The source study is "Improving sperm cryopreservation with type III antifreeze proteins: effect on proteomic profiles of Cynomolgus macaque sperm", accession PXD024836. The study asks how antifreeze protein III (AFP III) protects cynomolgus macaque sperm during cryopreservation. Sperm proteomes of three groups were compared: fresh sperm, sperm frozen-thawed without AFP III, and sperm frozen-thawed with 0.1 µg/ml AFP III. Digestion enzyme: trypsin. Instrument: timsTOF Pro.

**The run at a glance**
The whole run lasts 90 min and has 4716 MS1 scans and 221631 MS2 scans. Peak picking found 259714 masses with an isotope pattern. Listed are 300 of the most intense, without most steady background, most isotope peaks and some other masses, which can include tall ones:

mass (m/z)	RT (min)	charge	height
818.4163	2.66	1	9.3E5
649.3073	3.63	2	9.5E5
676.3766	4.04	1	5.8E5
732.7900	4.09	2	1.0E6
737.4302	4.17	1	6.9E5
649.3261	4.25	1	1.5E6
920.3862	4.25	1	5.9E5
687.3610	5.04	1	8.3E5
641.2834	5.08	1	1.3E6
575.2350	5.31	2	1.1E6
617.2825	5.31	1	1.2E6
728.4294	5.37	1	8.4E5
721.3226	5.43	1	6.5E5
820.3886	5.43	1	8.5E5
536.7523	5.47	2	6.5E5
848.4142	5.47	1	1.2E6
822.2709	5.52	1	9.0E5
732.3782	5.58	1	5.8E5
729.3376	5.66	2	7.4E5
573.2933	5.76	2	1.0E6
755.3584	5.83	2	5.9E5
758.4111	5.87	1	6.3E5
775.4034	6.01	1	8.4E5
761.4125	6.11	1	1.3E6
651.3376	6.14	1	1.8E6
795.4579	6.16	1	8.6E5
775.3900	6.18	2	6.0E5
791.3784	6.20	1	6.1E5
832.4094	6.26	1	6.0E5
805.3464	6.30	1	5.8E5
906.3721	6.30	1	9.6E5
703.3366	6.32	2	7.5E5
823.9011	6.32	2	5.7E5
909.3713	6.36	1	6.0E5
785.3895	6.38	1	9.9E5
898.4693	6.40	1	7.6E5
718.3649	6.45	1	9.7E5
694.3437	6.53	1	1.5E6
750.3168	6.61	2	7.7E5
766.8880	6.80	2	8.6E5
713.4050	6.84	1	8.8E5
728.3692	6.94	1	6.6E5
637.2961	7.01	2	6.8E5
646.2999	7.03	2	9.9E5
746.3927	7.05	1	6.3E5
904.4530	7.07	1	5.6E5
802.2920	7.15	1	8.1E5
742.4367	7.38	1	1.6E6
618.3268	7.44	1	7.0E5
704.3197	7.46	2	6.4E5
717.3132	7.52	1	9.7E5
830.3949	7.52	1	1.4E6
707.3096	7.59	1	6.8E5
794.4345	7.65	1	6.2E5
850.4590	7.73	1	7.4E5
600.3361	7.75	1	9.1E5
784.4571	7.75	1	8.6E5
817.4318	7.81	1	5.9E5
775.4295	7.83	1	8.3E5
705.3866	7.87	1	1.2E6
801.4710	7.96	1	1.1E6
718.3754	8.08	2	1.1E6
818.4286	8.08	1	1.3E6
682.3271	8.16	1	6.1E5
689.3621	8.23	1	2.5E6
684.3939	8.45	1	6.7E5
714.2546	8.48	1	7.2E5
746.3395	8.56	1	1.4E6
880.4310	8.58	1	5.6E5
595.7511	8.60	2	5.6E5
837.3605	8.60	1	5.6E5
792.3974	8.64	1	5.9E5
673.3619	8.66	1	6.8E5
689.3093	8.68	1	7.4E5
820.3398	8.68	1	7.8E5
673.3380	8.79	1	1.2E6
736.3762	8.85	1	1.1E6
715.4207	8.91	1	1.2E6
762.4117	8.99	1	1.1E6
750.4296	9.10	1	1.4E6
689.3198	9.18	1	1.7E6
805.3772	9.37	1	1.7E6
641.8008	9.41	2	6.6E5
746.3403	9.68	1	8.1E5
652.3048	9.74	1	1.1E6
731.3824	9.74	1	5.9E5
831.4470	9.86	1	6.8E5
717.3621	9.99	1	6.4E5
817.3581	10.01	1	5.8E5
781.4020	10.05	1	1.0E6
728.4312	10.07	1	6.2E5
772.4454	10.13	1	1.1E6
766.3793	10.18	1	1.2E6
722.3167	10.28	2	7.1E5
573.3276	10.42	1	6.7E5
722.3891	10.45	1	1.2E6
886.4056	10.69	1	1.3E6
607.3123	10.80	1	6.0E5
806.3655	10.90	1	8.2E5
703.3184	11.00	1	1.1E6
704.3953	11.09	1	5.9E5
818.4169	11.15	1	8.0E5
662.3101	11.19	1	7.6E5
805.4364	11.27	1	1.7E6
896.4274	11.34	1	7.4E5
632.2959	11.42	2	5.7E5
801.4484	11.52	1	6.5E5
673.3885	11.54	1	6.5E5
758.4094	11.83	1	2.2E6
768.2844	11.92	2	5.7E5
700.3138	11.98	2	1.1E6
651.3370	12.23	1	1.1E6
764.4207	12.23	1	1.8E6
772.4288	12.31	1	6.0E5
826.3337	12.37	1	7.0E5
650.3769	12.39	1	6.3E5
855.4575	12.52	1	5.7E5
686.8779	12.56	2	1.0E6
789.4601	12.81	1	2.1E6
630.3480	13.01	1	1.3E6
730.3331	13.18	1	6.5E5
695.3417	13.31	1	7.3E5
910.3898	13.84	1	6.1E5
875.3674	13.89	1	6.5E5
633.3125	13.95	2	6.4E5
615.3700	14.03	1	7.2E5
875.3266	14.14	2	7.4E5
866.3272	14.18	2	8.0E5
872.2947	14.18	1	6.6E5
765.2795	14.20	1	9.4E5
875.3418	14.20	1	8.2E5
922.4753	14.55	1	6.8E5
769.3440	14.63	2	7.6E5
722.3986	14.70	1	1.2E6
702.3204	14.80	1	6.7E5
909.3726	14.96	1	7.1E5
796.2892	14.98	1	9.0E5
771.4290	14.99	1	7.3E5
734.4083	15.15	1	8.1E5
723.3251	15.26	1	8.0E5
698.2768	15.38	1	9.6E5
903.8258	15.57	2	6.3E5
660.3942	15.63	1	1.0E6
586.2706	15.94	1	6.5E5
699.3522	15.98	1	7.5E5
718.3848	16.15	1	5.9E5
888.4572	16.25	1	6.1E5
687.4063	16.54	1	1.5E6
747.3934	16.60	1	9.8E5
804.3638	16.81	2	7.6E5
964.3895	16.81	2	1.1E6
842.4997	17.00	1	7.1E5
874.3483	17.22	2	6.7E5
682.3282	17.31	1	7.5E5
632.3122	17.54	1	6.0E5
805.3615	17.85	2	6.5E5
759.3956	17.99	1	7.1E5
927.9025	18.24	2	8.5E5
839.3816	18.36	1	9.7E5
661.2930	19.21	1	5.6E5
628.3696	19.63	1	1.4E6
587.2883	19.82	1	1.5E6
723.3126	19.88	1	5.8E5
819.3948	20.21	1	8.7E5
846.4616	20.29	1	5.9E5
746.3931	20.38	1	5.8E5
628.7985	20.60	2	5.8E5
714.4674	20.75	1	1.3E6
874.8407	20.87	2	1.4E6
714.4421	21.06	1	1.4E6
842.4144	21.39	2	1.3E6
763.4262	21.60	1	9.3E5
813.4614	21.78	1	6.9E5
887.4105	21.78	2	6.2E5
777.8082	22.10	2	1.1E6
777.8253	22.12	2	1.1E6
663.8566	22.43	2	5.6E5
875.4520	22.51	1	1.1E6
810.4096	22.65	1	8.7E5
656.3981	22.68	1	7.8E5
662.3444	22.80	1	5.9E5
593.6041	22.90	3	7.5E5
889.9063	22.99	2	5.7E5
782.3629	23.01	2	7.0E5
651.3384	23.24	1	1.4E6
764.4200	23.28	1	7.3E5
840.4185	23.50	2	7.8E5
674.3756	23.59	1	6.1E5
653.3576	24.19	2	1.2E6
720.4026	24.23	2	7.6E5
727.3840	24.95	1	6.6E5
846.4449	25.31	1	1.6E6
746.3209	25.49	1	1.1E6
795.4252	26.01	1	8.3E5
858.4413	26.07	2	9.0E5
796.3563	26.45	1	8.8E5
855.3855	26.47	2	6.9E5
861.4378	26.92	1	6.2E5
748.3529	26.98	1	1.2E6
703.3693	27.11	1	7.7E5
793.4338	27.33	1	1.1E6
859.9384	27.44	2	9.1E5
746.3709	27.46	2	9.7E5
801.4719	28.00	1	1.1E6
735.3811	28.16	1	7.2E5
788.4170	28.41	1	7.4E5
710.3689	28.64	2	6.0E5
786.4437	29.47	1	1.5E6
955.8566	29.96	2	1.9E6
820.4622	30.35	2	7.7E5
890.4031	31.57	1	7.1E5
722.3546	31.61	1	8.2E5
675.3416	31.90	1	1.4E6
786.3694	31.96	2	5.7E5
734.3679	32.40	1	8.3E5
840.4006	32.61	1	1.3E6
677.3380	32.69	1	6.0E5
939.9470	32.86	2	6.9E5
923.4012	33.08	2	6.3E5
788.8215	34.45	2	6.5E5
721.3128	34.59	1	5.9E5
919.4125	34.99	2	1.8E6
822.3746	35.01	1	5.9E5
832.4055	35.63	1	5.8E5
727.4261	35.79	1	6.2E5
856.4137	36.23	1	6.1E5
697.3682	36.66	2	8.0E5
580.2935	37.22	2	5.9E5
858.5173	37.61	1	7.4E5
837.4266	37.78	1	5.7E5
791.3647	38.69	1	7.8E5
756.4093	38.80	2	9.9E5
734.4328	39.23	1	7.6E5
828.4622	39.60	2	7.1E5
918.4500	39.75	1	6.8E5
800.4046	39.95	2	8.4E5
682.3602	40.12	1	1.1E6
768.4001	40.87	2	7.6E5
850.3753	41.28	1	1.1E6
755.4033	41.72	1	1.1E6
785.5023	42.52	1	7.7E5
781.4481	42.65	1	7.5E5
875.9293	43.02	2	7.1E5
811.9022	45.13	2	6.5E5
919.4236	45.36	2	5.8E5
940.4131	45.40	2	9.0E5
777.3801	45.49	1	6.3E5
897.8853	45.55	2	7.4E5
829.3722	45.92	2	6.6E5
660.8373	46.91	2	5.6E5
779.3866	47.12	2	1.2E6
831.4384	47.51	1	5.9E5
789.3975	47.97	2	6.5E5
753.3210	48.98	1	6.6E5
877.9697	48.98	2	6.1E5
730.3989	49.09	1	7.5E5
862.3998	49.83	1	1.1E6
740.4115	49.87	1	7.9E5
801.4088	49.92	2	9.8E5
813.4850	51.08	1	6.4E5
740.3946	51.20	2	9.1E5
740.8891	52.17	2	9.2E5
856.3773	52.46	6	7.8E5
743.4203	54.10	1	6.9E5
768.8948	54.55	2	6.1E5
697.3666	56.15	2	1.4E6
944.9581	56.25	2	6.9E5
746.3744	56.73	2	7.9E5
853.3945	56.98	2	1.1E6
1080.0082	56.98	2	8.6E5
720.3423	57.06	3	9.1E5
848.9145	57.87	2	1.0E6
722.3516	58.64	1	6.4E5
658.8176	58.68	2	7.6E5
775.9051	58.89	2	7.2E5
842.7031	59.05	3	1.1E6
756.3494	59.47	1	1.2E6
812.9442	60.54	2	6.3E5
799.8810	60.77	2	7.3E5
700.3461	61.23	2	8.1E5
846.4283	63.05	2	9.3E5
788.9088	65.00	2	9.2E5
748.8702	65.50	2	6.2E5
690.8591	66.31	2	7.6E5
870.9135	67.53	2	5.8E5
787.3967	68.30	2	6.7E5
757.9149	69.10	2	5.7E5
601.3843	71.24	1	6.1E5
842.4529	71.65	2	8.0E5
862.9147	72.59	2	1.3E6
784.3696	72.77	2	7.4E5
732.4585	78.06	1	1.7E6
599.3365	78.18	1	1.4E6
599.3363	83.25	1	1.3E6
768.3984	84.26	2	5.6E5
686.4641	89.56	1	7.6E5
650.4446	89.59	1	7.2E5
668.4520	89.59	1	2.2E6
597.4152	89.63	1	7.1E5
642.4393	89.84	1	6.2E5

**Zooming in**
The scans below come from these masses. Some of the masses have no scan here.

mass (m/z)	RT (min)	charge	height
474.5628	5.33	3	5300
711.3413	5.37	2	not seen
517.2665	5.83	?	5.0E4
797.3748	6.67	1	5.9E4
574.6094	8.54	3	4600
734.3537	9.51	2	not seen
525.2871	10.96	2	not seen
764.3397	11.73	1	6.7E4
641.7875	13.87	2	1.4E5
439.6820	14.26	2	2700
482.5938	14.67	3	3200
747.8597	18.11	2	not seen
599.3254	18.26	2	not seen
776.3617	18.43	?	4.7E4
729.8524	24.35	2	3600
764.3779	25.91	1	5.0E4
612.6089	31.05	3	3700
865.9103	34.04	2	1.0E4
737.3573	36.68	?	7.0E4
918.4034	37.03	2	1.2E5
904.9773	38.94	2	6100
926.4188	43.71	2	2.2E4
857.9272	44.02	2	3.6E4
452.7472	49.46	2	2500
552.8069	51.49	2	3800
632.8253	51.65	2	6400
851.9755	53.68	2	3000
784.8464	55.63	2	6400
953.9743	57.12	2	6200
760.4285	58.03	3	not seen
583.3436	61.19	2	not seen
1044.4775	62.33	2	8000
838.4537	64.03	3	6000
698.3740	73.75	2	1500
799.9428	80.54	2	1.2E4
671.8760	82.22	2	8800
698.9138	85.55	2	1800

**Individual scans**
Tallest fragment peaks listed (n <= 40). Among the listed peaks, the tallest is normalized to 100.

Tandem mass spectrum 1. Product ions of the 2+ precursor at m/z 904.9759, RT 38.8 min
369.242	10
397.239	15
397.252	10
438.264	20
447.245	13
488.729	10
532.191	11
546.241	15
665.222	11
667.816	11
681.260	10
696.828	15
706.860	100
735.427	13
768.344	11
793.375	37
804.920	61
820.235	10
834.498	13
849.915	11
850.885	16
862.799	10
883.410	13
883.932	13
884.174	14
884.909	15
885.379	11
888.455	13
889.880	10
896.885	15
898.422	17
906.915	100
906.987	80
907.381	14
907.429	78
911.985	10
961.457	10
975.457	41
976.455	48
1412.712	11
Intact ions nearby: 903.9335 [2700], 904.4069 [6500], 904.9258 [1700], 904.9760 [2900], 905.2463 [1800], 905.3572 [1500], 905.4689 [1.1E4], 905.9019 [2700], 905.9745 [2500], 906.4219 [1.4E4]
Fragment matches: 706.860 (y12++); 804.920 (y14++); 976.455 (y8+ 13C); 975.457 (y8+); 438.264 (internal VPQL); 397.239 (b4+); 834.498 (b8+); 735.427 (b7+); 1412.712 (y12+)
Putative IDs:
1. SLPVPQLVPETEDEKK (90%)

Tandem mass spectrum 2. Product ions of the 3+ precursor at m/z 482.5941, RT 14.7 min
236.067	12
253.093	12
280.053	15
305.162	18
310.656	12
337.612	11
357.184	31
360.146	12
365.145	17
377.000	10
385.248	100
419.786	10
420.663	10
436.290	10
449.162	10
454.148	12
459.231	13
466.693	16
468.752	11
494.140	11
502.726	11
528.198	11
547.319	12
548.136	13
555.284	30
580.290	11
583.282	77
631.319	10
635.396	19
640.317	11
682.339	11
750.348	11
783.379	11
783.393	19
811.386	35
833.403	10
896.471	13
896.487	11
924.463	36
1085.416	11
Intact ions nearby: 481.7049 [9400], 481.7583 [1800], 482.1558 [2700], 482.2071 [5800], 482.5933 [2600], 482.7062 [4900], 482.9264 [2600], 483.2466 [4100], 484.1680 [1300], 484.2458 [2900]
Fragment matches: 385.248 (y3+); 583.282 (b5+); 924.463 (b8+); 811.386 (b7+); 357.184 (b3+); 555.284 (a5+); 635.396 (y5+); 783.393 (a7+); 896.471 (a8+); 682.339 (b6+)
Putative IDs:
1. AREPEVELHPLR (99%)

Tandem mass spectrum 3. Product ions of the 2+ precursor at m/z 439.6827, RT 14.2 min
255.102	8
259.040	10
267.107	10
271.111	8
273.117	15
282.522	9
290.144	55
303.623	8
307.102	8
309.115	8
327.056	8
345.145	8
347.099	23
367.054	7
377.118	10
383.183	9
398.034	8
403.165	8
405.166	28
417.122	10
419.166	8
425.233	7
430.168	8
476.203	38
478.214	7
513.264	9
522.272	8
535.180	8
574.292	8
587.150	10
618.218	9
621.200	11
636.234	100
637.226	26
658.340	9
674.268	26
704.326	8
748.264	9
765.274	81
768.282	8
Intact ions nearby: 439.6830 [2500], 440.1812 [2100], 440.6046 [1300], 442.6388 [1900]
Fragment matches: 636.234 (y5+); 765.274 (y6+); 290.144 (y2+); 476.203 (y4+); 405.166 (y3+); 347.099 (internal C[Carbamidomethyl]AD); 273.117 (y2-NH3+); 618.218 (y5-H2O+); 403.165 (b3+)
Putative IDs:
1. LEC[Carbamidomethyl]ADDR (99%)

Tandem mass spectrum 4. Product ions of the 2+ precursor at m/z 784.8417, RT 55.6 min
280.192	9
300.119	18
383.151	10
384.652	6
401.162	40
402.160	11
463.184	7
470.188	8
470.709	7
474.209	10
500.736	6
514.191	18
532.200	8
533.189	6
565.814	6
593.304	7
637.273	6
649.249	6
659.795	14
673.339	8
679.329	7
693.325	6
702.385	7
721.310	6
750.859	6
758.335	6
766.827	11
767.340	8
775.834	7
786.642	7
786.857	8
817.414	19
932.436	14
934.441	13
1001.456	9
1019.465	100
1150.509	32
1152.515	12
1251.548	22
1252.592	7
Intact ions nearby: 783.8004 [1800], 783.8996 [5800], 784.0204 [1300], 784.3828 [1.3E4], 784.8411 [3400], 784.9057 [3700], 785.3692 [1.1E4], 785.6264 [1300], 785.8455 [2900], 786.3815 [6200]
Fragment matches: 1019.465 (y8+); 401.162 (b4-H2O+); 1150.509 (y9+); 1251.548 (y10+); 817.414 (y6+); 300.119 (b3-H2O+); 932.436 (y7+); 1001.456 (y8-H2O+); 532.200 (b5-H2O+); 775.834 (precursor-H2O++); 702.385 (y5+)
Putative IDs:
1. DTTTMSDDIDWLR (99%)

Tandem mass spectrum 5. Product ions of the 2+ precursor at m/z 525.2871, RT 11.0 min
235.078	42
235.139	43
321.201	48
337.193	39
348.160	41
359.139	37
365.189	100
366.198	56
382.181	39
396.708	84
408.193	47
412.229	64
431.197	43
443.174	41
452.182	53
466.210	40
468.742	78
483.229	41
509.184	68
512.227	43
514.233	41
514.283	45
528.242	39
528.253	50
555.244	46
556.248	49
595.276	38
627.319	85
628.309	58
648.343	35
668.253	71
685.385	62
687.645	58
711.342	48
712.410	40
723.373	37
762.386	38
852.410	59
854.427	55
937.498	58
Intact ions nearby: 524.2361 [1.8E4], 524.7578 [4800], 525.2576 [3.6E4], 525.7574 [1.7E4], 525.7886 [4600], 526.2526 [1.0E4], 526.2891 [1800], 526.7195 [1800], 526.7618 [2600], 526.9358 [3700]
Fragment matches: 365.189 (b3+); 627.319 (b5+); 468.742 (y7++); 685.385 (y5+); 528.253 (b4+); 348.160 (b3-NH3+); 514.233 (internal NHYV); 337.193 (a3+); 723.373 (b6-NH3+)
Putative IDs:
1. LNHYVLYK (45%)

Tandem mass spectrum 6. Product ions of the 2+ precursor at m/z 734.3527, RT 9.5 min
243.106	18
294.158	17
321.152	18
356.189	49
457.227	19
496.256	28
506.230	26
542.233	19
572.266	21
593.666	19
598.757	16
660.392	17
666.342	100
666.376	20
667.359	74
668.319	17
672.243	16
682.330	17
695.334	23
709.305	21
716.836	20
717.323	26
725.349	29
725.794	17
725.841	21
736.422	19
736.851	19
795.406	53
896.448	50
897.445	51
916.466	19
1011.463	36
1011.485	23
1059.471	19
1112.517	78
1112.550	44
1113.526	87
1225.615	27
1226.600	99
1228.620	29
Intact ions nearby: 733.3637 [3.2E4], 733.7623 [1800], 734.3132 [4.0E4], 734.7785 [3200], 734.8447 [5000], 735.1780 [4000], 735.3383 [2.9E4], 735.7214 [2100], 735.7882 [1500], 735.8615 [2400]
Fragment matches: 1113.526 (y10+ 13C); 1112.517 (y10+); 795.406 (y7+); 897.445 (y8+ 13C); 896.448 (y8+); 356.189 (b3+); 725.349 (precursor-H2O++); 496.256 (y4+); 1225.615 (y11+); 1011.485 (y9+); 725.841 (precursor-NH3++); 572.266 (b5+); 666.376 (y6+); 1059.471 (b10+); 243.106 (b2+); 668.319 (y12-H2O++)
Putative IDs:
1. NQITDTEGISHPR (99%)

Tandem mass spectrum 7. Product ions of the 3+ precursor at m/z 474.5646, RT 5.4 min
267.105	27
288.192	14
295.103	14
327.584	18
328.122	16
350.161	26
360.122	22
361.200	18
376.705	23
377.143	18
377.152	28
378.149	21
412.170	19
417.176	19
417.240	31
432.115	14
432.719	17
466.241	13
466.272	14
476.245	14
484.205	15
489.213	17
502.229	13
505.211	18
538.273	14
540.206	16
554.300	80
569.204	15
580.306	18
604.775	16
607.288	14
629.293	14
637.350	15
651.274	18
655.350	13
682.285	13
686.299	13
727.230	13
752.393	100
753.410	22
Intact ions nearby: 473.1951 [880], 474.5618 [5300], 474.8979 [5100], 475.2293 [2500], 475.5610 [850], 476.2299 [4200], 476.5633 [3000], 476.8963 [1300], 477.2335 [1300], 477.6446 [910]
Fragment matches: 752.393 (y6+); 554.300 (y4+); 417.240 (y3+); 376.705 (y6++); 637.350 (y5-H2O+); 629.293 (y10-NH3++); 655.350 (y5+)
Putative IDs:
1. FQHEQPTHEIR (90%)

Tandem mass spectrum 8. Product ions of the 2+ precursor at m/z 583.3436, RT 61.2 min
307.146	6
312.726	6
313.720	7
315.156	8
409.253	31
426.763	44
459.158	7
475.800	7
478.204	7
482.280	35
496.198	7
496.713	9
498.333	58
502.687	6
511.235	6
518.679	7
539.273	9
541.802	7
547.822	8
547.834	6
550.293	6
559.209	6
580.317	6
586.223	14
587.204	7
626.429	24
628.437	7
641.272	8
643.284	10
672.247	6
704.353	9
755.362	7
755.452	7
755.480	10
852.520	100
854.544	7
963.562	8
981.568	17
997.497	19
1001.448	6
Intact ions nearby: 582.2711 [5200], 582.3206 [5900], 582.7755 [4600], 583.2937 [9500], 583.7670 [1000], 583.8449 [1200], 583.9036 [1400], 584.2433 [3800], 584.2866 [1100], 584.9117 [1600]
Fragment matches: 852.520 (y7+); 498.333 (y4+); 426.763 (y7++); 482.280 (y8-H2O++); 626.429 (y5+); 981.568 (y8+); 755.480 (y6+); 963.562 (y8-H2O+); 313.720 (y5++); 547.834 (y9++)
Putative IDs:
1. ALEPEKPLLR (99%)

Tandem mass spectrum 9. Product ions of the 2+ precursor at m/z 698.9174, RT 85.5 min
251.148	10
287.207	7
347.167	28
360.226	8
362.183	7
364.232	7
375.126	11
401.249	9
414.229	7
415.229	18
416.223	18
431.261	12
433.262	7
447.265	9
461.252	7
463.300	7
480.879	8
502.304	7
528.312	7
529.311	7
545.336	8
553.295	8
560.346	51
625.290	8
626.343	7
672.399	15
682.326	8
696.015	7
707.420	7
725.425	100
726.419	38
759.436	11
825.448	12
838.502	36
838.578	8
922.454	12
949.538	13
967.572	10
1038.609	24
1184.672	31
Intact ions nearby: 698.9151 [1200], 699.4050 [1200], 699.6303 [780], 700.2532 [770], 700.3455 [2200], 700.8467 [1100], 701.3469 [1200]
Fragment matches: 725.425 (y6+); 560.346 (internal PVLHI); 838.502 (y7+); 1184.672 (y10+); 347.167 (internal FAQ); 416.223 (y3+); 672.399 (b6+); 949.538 (y8-NH3+); 431.261 (b4+); 447.265 (internal PVLH); 360.226 (b3+); 529.311 (y4+); 463.300 (internal VLHI); 364.232 (internal LHI)
Putative IDs:
1. VLFAQLPVLHIF (99%)

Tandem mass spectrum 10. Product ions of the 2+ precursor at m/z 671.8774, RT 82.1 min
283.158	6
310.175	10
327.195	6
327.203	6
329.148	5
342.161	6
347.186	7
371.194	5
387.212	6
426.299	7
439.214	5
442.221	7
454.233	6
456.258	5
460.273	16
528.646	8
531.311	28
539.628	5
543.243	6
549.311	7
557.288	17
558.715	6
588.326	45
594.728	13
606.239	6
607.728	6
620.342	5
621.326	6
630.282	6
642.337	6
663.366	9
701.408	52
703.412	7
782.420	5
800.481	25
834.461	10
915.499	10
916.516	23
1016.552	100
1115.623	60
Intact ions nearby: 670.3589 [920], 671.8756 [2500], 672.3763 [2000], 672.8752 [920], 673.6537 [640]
Fragment matches: 1016.552 (y10+); 1115.623 (y11+); 701.408 (y7+); 588.326 (y6+); 531.311 (y5+); 800.481 (y8+); 460.273 (y4+); 915.499 (y9+); 310.175 (b3-NH3+); 663.366 (precursor-NH3++); 549.311 (y11-H2O++); 347.186 (y3+); 327.203 (b3+); 642.337 (b6+)
Putative IDs:
1. NLVTDVLGALEAK (99%)

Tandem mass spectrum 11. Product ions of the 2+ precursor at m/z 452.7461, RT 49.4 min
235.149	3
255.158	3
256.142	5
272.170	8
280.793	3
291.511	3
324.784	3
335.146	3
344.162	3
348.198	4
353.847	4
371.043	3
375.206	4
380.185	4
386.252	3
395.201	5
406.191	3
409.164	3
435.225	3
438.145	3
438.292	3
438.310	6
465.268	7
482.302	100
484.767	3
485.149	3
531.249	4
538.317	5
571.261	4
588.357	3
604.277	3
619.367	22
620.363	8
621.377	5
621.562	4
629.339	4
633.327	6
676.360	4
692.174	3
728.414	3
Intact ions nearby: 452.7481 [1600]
Fragment matches: -
Putative IDs: unidentified

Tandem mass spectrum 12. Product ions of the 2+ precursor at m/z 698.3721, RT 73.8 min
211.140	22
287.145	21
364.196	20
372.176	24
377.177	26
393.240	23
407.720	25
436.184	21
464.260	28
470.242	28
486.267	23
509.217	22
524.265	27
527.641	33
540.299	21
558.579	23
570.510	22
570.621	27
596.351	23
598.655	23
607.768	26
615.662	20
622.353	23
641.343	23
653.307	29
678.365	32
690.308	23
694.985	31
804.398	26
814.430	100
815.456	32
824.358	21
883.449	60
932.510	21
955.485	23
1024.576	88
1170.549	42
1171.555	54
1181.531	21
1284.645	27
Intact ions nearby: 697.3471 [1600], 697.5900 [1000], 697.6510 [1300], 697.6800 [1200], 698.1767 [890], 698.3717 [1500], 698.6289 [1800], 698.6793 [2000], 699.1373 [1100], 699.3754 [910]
Fragment matches: -
Putative IDs: unknown

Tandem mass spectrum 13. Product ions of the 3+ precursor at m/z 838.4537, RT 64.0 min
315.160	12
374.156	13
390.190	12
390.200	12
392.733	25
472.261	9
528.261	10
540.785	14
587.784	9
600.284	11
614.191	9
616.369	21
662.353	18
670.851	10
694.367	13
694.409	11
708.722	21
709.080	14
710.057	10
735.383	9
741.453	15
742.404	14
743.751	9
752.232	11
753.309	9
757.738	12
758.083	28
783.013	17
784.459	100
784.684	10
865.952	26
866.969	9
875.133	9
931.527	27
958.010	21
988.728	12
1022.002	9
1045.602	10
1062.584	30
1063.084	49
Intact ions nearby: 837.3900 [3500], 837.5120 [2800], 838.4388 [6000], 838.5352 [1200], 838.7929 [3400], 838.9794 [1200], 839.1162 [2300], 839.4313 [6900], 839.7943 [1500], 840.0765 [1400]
Fragment matches: 784.459 (y7+); 1063.084 (y19++ 13C); 1062.584 (y19++); 931.527 (y8+); 392.733 (y7++); 616.369 (y5+); 708.722 (y19+++); 742.404 (b7+); 390.200 (b3+); 735.383 (b13++)
Putative IDs:
1. ELFPIAAQVDKEQLFPAAQVK[Carbamyl]K (30%)
2. ELFPIAAQVDKEQLFPAAQVKK[Carbamyl] (5%)
The site of the modification is ambiguous.

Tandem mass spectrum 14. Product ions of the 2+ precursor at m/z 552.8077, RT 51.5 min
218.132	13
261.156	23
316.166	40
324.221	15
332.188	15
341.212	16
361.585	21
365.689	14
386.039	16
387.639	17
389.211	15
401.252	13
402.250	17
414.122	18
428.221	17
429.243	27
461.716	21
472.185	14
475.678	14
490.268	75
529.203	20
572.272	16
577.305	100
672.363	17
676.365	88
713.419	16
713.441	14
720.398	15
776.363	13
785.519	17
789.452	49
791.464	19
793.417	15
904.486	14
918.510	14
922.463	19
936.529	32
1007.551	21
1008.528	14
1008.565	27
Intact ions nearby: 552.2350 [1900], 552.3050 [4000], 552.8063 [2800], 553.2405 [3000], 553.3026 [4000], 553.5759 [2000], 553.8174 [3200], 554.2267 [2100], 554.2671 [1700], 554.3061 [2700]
Fragment matches: 577.305 (y5+); 676.365 (y6+); 490.268 (y4+); 789.452 (y7+); 316.166 (b3+); 936.529 (y8+); 429.243 (b4+); 261.156 (internal FL); 1007.551 (y9+); 918.510 (y8-H2O+); 401.252 (a4+)
Putative IDs:
1. PAFLVSPAFR (99%)

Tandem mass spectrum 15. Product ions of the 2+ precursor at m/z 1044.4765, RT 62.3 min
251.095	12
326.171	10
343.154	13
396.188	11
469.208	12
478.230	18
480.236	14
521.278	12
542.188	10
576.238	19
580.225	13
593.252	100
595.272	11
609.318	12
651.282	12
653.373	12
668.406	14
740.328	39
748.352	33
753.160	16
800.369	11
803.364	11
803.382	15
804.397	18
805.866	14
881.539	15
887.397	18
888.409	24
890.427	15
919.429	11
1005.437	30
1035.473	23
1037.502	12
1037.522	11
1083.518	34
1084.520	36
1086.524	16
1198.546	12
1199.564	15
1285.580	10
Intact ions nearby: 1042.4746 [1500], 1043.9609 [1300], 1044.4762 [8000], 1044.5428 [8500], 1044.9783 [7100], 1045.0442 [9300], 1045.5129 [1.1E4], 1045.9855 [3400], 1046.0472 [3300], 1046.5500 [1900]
Fragment matches: 593.252 (b5+); 740.328 (y6+); 1084.520 (y9+ 13C); 1083.518 (y9+); 748.352 (y13++); 1005.437 (b9+); 1035.473 (precursor-H2O++); 576.238 (y5-NH3+); 478.230 (b4+); 887.397 (y7+); 803.382 (b7+); 890.427 (b8+); 805.866 (y14++); 1198.546 (y10+); 609.318 (internal PISDPV); 919.429 (y16++); 1285.580 (y11+)
Putative IDs:
1. SYLNDPISDPVFFQSC[Carbamidomethyl]AK (90%)

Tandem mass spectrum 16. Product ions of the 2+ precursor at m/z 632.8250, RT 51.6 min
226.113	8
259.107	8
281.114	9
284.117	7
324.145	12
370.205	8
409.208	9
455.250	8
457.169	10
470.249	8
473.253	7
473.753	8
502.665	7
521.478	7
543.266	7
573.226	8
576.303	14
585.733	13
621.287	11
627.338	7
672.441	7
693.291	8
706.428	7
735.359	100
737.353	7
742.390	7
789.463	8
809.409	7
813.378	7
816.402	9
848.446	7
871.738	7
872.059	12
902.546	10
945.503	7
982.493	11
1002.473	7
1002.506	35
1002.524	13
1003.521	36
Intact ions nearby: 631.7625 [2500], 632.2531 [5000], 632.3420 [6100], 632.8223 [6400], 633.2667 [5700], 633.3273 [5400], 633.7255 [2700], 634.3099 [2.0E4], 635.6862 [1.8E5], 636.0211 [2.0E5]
Fragment matches: 735.359 (y6+); 1003.521 (b9+); 1002.524 (y9+); 621.287 (y5-NH3+); 409.208 (y3+); 473.753 (y8++ 13C); 473.253 (y8++); 627.338 (b6+); 848.446 (y7+); 945.503 (y8+)
Putative IDs:
1. VYGPLPQTFDK (99%)

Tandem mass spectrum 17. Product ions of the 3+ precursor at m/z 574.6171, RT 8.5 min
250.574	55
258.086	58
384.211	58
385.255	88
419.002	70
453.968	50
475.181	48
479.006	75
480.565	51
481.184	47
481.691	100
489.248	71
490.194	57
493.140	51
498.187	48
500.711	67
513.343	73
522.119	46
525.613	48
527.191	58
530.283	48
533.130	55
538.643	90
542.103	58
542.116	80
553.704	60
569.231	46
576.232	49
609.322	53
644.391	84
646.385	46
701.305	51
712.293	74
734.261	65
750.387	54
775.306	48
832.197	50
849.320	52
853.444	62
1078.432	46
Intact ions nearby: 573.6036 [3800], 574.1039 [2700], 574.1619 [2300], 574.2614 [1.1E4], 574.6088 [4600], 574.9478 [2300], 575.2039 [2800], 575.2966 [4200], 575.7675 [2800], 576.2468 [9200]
Fragment matches: 481.691 (b9-NH3++); 385.255 (y3+); 644.391 (y5+); 712.293 (b7-NH3+); 513.343 (y4+); 609.322 (y10++)
Putative IDs:
1. [Gln->pyro-Glu]-QAGQHSHYSVMKPIR (90%)

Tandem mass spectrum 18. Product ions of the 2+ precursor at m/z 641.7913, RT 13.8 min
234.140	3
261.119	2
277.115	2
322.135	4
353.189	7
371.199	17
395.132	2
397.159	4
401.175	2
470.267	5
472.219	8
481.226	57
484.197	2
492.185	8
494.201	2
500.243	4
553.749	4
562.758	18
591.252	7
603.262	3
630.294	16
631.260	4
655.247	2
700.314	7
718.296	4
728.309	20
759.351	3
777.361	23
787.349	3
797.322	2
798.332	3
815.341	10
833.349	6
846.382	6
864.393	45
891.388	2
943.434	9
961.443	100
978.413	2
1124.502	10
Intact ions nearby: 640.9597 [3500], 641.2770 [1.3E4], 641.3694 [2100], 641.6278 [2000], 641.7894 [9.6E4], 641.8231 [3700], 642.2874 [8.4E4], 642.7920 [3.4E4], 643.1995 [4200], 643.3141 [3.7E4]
Fragment matches: 961.443 (y8+); 481.226 (y8++); 864.393 (y7+); 777.361 (y6+); 728.309 (internal PSFC[Carbamidomethyl]VH); 562.758 (y9++); 371.199 (y3+); 630.294 (y5+); 1124.502 (y9+); 943.434 (y8-H2O+); 492.185 (internal PSFC[Carbamidomethyl]); 472.219 (y8-H2O++); 591.252 (internal PSFC[Carbamidomethyl]V); 353.189 (y3-H2O+); 846.382 (y7-H2O+); 470.267 (y4+); 322.135 (b3+); 397.159 (internal C[Carbamidomethyl]VH); 553.749 (y9-H2O++); 759.351 (y6-H2O+); 234.140 (y2+); 401.175 (b4-H2O+); 494.201 (internal SFC[Carbamidomethyl]V); 395.132 (internal SFC[Carbamidomethyl]); 261.119 (internal YP)
Putative IDs:
1. SAYPSFC[Carbamidomethyl]VHSK (99%)

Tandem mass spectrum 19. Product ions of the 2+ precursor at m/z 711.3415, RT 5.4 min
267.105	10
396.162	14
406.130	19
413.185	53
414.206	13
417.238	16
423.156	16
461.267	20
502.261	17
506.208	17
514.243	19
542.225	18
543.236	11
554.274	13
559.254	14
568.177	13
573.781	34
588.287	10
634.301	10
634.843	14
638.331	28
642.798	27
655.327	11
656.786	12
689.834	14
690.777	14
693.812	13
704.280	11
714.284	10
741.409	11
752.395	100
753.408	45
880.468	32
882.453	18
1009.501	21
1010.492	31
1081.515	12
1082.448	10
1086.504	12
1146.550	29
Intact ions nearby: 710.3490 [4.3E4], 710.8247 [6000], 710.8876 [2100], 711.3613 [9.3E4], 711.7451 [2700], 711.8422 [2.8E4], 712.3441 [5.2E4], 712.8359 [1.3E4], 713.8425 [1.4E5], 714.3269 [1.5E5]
Fragment matches: 752.395 (y6+); 413.185 (b3+); 573.781 (y9++); 880.468 (y7+); 1146.550 (y9+); 638.331 (y5-NH3+); 1009.501 (y8+); 542.225 (b4+); 417.238 (y3+); 396.162 (b3-NH3+); 267.105 (internal HE)
Putative IDs:
1. FQHEQPTHEIR (99%)

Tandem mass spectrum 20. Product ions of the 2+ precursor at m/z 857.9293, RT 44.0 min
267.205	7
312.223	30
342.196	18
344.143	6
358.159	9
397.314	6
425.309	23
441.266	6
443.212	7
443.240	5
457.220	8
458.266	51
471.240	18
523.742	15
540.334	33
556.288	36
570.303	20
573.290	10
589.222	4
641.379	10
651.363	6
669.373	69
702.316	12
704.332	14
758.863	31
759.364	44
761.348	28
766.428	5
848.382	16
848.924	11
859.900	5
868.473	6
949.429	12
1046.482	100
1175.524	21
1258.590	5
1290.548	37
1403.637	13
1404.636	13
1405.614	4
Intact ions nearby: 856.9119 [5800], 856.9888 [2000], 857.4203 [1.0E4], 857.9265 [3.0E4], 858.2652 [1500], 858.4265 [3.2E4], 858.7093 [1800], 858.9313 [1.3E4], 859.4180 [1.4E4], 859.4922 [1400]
Fragment matches: 1046.482 (y10+); 669.373 (b6+); 458.266 (y4+); 759.364 (y14++ 13C); 1290.548 (y12+); 540.334 (b5+); 758.863 (y14++); 312.223 (b3+); 761.348 (y7+); 425.309 (b4+); 1175.524 (y11+); 342.196 (internal ILD); 471.240 (internal ILDE); 848.382 (y8+); 523.742 (y10++); 704.332 (y6+); 1404.636 (y13+ 13C); 1403.637 (y13+); 949.429 (y9+); 702.316 (y13++); 848.924 (precursor-H2O++); 573.290 (y5+); 641.379 (a6+); 358.159 (internal LDE); 441.266 (internal VILD); 397.314 (a4+); 651.363 (b6-H2O+); 766.428 (b7+); 589.222 (internal PTSGMD)
Putative IDs:
1. VVILDEPTSGMDPVSR (99%)

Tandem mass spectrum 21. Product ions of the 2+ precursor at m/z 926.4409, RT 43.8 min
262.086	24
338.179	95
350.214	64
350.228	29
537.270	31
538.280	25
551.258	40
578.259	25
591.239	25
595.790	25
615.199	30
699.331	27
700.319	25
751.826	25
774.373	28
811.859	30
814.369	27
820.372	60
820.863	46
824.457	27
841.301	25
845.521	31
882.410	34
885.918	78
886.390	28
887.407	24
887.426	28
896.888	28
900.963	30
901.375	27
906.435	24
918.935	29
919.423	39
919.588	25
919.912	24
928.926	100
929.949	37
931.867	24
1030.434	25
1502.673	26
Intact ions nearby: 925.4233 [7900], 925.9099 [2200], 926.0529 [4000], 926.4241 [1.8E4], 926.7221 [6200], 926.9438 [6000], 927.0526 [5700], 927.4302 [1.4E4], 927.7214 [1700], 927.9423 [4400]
Fragment matches: 338.179 (y2+); 350.214 (b3+); 820.372 (y13++); 811.859 (y13-NH3++); 814.369 (y6+); 1502.673 (y12+); 1030.434 (y8+); 751.826 (y12++)
Putative IDs:
1. VIHPEFVSETYPDYR (80%)

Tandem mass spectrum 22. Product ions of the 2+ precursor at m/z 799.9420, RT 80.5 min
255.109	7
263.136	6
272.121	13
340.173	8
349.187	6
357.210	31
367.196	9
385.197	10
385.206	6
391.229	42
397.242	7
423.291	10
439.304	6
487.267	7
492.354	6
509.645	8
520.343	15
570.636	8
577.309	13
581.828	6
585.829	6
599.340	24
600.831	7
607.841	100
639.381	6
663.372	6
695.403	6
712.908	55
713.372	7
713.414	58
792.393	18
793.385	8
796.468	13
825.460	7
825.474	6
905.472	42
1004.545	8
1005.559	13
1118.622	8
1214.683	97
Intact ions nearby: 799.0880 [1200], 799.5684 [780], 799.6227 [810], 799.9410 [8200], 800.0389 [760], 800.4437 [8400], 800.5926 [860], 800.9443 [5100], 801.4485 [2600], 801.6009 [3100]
Fragment matches: 607.841 (y10++); 1214.683 (y10+); 713.414 (y12++ 13C); 712.908 (y12++); 391.229 (y3+); 905.472 (y7+); 357.210 (a4+); 599.340 (y10-NH3++); 792.393 (y6+); 520.343 (internal PLPLV); 577.309 (y4+); 1005.559 (b10-NH3+); 272.121 (b3+); 423.291 (internal LPLV); 367.196 (b4-H2O+); 1004.545 (y8+); 385.206 (b4+)
Putative IDs:
1. SSPLPLVLNTWPFK (99%)

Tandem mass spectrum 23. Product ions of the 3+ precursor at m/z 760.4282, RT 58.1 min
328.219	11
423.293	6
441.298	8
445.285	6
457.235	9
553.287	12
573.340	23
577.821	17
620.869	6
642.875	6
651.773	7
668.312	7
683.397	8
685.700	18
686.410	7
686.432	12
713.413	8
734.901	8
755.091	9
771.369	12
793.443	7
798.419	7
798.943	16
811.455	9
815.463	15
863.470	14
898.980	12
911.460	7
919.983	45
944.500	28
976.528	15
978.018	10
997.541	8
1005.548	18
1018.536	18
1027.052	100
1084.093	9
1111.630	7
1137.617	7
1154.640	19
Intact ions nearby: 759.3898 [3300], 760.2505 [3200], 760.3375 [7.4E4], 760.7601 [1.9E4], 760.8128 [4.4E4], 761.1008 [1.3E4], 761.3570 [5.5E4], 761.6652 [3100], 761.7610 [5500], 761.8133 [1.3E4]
Fragment matches: 1027.052 (y16++); 919.983 (y14++); 944.500 (y7+); 573.340 (y4+); 1154.640 (y9+); 1018.536 (y16-NH3++); 577.821 (y9++); 798.943 (y12++); 976.528 (y15++); 815.463 (y6+); 686.432 (y5+); 328.219 (b3+); 811.455 (b7+); 457.235 (internal TINQ); 997.541 (b8+); 734.901 (y11++); 441.298 (b4+); 683.397 (b6+); 911.460 (y14-NH3++); 1137.617 (y9-NH3+); 793.443 (b7-H2O+); 423.293 (b4-H2O+); 445.285 (y3+)
Putative IDs:
1. LITINQQWKPIEELQK[Carbamyl]VR (85%)

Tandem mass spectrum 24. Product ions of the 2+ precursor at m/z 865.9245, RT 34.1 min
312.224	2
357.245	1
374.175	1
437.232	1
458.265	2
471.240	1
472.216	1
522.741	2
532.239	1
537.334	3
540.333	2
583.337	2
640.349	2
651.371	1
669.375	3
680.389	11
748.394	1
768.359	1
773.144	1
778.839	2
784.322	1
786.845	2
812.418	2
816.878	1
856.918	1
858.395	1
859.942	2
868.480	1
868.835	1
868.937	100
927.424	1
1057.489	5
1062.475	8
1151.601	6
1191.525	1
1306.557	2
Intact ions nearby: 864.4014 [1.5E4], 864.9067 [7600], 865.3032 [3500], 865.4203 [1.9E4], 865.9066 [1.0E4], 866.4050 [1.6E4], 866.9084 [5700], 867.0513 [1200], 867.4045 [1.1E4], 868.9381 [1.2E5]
Compared with scan 20, the neutral mass is about 15.99 Da heavier. Recurring here: that scan's b3+, b5+, b6+ and y4+. Shifted by that mass: that scan's y10+ to 1062.475, y11+ to 1191.525, y12+ to 1306.557.
Fragment matches: 1062.475 (y10+); 669.375 (b6+); 312.224 (b3+); 1306.557 (y12+); 540.333 (b5+); 522.741 (y10-H2O++); 458.265 (y4+); 1191.525 (y11+); 651.371 (b6-H2O+); 856.918 (precursor-H2O++)
Putative IDs:
1. VVILDEPTSGM[Oxidation]DPVSR (90%)

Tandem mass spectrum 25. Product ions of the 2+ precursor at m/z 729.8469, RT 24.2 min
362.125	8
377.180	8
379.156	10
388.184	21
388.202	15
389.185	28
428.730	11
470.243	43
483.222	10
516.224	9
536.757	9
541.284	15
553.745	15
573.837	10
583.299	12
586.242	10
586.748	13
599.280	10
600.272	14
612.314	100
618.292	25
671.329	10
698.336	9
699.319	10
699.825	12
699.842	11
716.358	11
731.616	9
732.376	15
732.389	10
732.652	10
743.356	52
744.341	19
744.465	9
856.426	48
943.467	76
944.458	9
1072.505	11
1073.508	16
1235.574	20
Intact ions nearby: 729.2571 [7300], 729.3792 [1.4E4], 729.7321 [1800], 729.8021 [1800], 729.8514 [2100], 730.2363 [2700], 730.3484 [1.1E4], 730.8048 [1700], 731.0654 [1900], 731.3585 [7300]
Fragment matches: -
Putative IDs: no peptide assigned

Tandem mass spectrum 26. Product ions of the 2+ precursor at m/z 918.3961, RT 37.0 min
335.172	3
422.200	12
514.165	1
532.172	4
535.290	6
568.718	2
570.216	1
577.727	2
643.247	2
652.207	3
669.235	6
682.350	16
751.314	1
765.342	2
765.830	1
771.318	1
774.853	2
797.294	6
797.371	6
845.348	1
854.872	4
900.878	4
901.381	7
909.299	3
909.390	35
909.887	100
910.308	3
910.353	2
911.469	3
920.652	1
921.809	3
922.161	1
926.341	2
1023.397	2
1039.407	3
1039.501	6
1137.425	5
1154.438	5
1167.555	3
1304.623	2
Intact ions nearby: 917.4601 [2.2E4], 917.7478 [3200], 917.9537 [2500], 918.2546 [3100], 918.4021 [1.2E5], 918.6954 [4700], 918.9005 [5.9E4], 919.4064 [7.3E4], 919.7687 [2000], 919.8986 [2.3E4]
Fragment matches: 909.887 (precursor-NH3++); 909.390 (precursor-H2O++); 682.350 (y6+); 422.200 (y4+); 669.235 (b5+); 535.290 (y5+); 797.371 (y7+); 797.294 (b6+); 1039.501 (y9+); 1154.438 (b9+); 1137.425 (b9-NH3+); 532.172 (b4+); 652.207 (b5-NH3+); 910.308 (b7-NH3+ 13C); 909.299 (b7-NH3+); 335.172 (y3+); 1167.555 (y10+); 1039.407 (b8+); 765.342 (y13-H2O++); 577.727 (b9++); 926.341 (b7+); 568.718 (b9-H2O++); 1304.623 (y11+); 771.318 (b13-NH3++); 765.830 (y13-NH3++); 845.348 (b14++); 514.165 (b4-H2O+); 751.314 (b12++)
Putative IDs:
1. QC[Carbamidomethyl]QDHQELDFISGMK (99%)

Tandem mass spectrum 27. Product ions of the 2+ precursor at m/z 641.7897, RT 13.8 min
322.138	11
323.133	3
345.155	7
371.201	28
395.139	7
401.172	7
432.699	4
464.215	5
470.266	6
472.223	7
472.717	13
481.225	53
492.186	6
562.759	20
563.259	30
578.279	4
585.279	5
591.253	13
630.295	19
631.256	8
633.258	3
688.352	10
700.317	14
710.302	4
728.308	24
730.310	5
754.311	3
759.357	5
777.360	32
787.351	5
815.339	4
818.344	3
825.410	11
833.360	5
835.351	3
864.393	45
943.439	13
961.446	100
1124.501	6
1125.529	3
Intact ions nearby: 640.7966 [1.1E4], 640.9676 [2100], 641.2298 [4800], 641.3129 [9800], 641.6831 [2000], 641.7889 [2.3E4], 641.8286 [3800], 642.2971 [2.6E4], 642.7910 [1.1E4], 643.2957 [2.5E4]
Same precursor as scan 18 and at about the same time. Recurring here: scan 18's y4+, y5+, y6+, y7+, y8+, y8++, y9+ and y9++.
Fragment matches: 961.446 (y8+); 481.225 (y8++); 864.393 (y7+); 777.360 (y6+); 371.201 (y3+); 728.308 (internal PSFC[Carbamidomethyl]VH); 562.759 (y9++); 630.295 (y5+); 472.717 (y8-NH3++); 943.439 (y8-H2O+); 591.253 (internal PSFC[Carbamidomethyl]V); 322.138 (b3+); 401.172 (b4-H2O+); 472.223 (y8-H2O++); 470.266 (y4+); 492.186 (internal PSFC[Carbamidomethyl]); 1124.501 (y9+); 759.357 (y6-H2O+); 432.699 (y7++)
Putative IDs:
1. SAYPSFC[Carbamidomethyl]VHSK (99%)

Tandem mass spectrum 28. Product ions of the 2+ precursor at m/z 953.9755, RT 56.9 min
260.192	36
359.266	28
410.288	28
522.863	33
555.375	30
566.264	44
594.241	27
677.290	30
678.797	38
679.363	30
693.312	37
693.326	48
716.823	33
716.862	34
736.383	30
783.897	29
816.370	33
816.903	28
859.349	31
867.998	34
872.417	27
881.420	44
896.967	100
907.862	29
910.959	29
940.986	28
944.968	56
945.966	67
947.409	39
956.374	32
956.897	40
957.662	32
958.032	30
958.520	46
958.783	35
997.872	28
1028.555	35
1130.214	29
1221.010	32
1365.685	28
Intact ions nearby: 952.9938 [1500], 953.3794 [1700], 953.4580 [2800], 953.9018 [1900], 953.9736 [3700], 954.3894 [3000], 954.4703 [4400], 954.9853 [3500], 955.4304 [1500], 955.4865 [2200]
Fragment matches: 944.968 (precursor-H2O++); 693.326 (b7+); 260.192 (y2+); 1028.555 (y9+); 716.823 (b13-NH3++); 359.266 (y3+); 872.417 (b16-NH3++)
Putative IDs:
1. DGGLNHVWDQETPVVLK (30%)

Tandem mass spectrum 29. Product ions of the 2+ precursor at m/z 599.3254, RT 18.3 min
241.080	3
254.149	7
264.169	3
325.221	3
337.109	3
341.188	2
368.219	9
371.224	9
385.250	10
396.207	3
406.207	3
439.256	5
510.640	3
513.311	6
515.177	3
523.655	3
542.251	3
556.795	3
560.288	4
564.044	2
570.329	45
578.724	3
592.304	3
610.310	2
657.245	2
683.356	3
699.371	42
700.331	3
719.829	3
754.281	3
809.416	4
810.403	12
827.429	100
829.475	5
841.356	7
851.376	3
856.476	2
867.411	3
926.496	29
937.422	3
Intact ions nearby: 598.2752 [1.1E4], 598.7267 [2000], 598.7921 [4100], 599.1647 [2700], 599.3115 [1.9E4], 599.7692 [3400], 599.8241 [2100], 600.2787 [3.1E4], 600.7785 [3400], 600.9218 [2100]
Fragment matches: 827.429 (y8+); 570.329 (y6+); 699.371 (y7+); 926.496 (y9+); 810.403 (y8-NH3+); 385.250 (y3+); 371.224 (b4+); 254.149 (b3-H2O+); 513.311 (y5+); 809.416 (y8-H2O+); 610.310 (b6-H2O+)
Putative IDs:
1. GTLVQEGGAPIR (99%)

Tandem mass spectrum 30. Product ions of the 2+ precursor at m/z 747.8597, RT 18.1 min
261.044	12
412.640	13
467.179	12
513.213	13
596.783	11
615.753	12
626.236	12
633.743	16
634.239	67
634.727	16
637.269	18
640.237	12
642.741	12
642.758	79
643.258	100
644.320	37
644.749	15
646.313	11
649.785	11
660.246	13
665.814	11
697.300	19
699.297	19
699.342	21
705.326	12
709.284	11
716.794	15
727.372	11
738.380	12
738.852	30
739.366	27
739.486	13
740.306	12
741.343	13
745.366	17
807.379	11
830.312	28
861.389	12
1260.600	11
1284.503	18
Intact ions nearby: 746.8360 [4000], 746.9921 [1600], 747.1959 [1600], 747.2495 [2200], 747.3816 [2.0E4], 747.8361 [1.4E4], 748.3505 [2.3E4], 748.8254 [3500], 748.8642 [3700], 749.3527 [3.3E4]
Fragment matches: 644.320 (y6+); 738.852 (precursor-H2O++); 699.342 (y12++); 637.269 (b5+); 745.366 (y7+); 1260.600 (y11+)
Putative IDs:
1. PHC[Carbamidomethyl]LEITPPSSEK (80%)

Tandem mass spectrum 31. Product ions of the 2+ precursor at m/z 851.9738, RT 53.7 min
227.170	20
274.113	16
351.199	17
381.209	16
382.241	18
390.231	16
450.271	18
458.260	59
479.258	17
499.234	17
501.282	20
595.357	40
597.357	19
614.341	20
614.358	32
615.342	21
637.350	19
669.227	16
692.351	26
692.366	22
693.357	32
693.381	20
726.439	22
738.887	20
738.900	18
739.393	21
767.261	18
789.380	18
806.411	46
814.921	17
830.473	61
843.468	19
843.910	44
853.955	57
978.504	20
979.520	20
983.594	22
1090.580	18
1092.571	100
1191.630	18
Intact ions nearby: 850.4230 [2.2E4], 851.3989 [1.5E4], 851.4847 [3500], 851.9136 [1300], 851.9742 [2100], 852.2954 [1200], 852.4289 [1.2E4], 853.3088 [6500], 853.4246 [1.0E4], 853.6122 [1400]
Fragment matches: 458.260 (y4+); 806.411 (y7+); 595.357 (b5-H2O+); 614.358 (b10-H2O++); 692.366 (y6+); 726.439 (b6+); 227.170 (b2+); 637.350 (y11-NH3++); 843.468 (precursor-NH3++); 738.900 (y12++); 789.380 (y7-NH3+); 1090.580 (y9+)
Putative IDs:
1. LLWSLLK[Carbamyl]NPHPDVK (40%)

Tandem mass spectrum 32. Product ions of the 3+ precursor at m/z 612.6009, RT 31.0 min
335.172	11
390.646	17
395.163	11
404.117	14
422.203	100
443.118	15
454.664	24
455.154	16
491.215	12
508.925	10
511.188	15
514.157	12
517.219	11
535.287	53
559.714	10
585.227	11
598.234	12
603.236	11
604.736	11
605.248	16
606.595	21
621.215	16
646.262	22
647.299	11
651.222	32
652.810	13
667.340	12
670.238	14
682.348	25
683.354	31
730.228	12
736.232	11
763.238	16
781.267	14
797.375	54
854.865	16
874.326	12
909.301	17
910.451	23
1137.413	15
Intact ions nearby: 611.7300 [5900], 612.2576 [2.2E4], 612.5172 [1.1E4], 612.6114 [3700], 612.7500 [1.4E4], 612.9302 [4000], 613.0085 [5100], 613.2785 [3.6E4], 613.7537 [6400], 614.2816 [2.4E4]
The same neutral mass as scan 26, in a different charge state, but 6 min earlier. The peaks in common include scan 26's y3+, y4+, y5+, y6+ and y7+.
Fragment matches: 422.203 (y4+); 797.375 (y7+); 535.287 (y5+); 651.222 (b5-H2O+); 682.348 (y6+); 454.664 (b7-H2O++); 910.451 (y8+); 606.595 (precursor-H2O+++); 909.301 (b7-NH3+); 455.154 (b7-NH3++); 1137.413 (b9-NH3+); 404.117 (internal C[Carbamidomethyl]QD); 652.810 (y11++); 514.157 (b4-H2O+); 395.163 (internal HQE); 335.172 (y3+)
Putative IDs:
1. QC[Carbamidomethyl]QDHQELDFISGMK (90%)

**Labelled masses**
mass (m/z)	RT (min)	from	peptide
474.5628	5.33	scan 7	FQHEQPTHEIR
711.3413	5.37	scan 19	FQHEQPTHEIR
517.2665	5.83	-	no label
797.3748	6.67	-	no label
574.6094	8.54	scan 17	[Gln->pyro-Glu]-QAGQHSHYSVMKPIR
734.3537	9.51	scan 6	NQITDTEGISHPR
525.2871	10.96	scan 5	LNHYVLYK (only a guess)
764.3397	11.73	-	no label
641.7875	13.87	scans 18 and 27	SAYPSFC[Carbamidomethyl]VHSK
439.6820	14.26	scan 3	LEC[Carbamidomethyl]ADDR
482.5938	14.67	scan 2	AREPEVELHPLR
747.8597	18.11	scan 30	PHC[Carbamidomethyl]LEITPPSSEK (uncertain)
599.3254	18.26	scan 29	GTLVQEGGAPIR
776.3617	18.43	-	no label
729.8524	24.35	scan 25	no label
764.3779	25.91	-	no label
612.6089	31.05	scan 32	QC[Carbamidomethyl]QDHQELDFISGMK
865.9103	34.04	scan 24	VVILDEPTSGM[Oxidation]DPVSR
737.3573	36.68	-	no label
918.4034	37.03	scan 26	QC[Carbamidomethyl]QDHQELDFISGMK
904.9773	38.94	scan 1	SLPVPQLVPETEDEKK
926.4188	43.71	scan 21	VIHPEFVSETYPDYR (uncertain)
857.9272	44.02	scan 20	VVILDEPTSGMDPVSR
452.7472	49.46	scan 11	no label
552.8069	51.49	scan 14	PAFLVSPAFR
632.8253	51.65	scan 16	VYGPLPQTFDK
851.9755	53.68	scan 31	LLWSLLK[Carbamyl]NPHPDVK (only a guess)
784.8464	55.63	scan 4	DTTTMSDDIDWLR
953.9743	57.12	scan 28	DGGLNHVWDQETPVVLK (only a guess)
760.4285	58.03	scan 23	LITINQQWKPIEELQK[Carbamyl]VR
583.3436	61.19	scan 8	ALEPEKPLLR
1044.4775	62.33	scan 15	SYLNDPISDPVFFQSC[Carbamidomethyl]AK
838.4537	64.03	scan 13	ELFPIAAQVDKEQLFPAAQVK[Carbamyl]K (only a guess)
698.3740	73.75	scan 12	no label
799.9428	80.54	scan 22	SSPLPLVLNTWPFK
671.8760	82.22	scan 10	NLVTDVLGALEAK
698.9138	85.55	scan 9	VLFAQLPVLHIF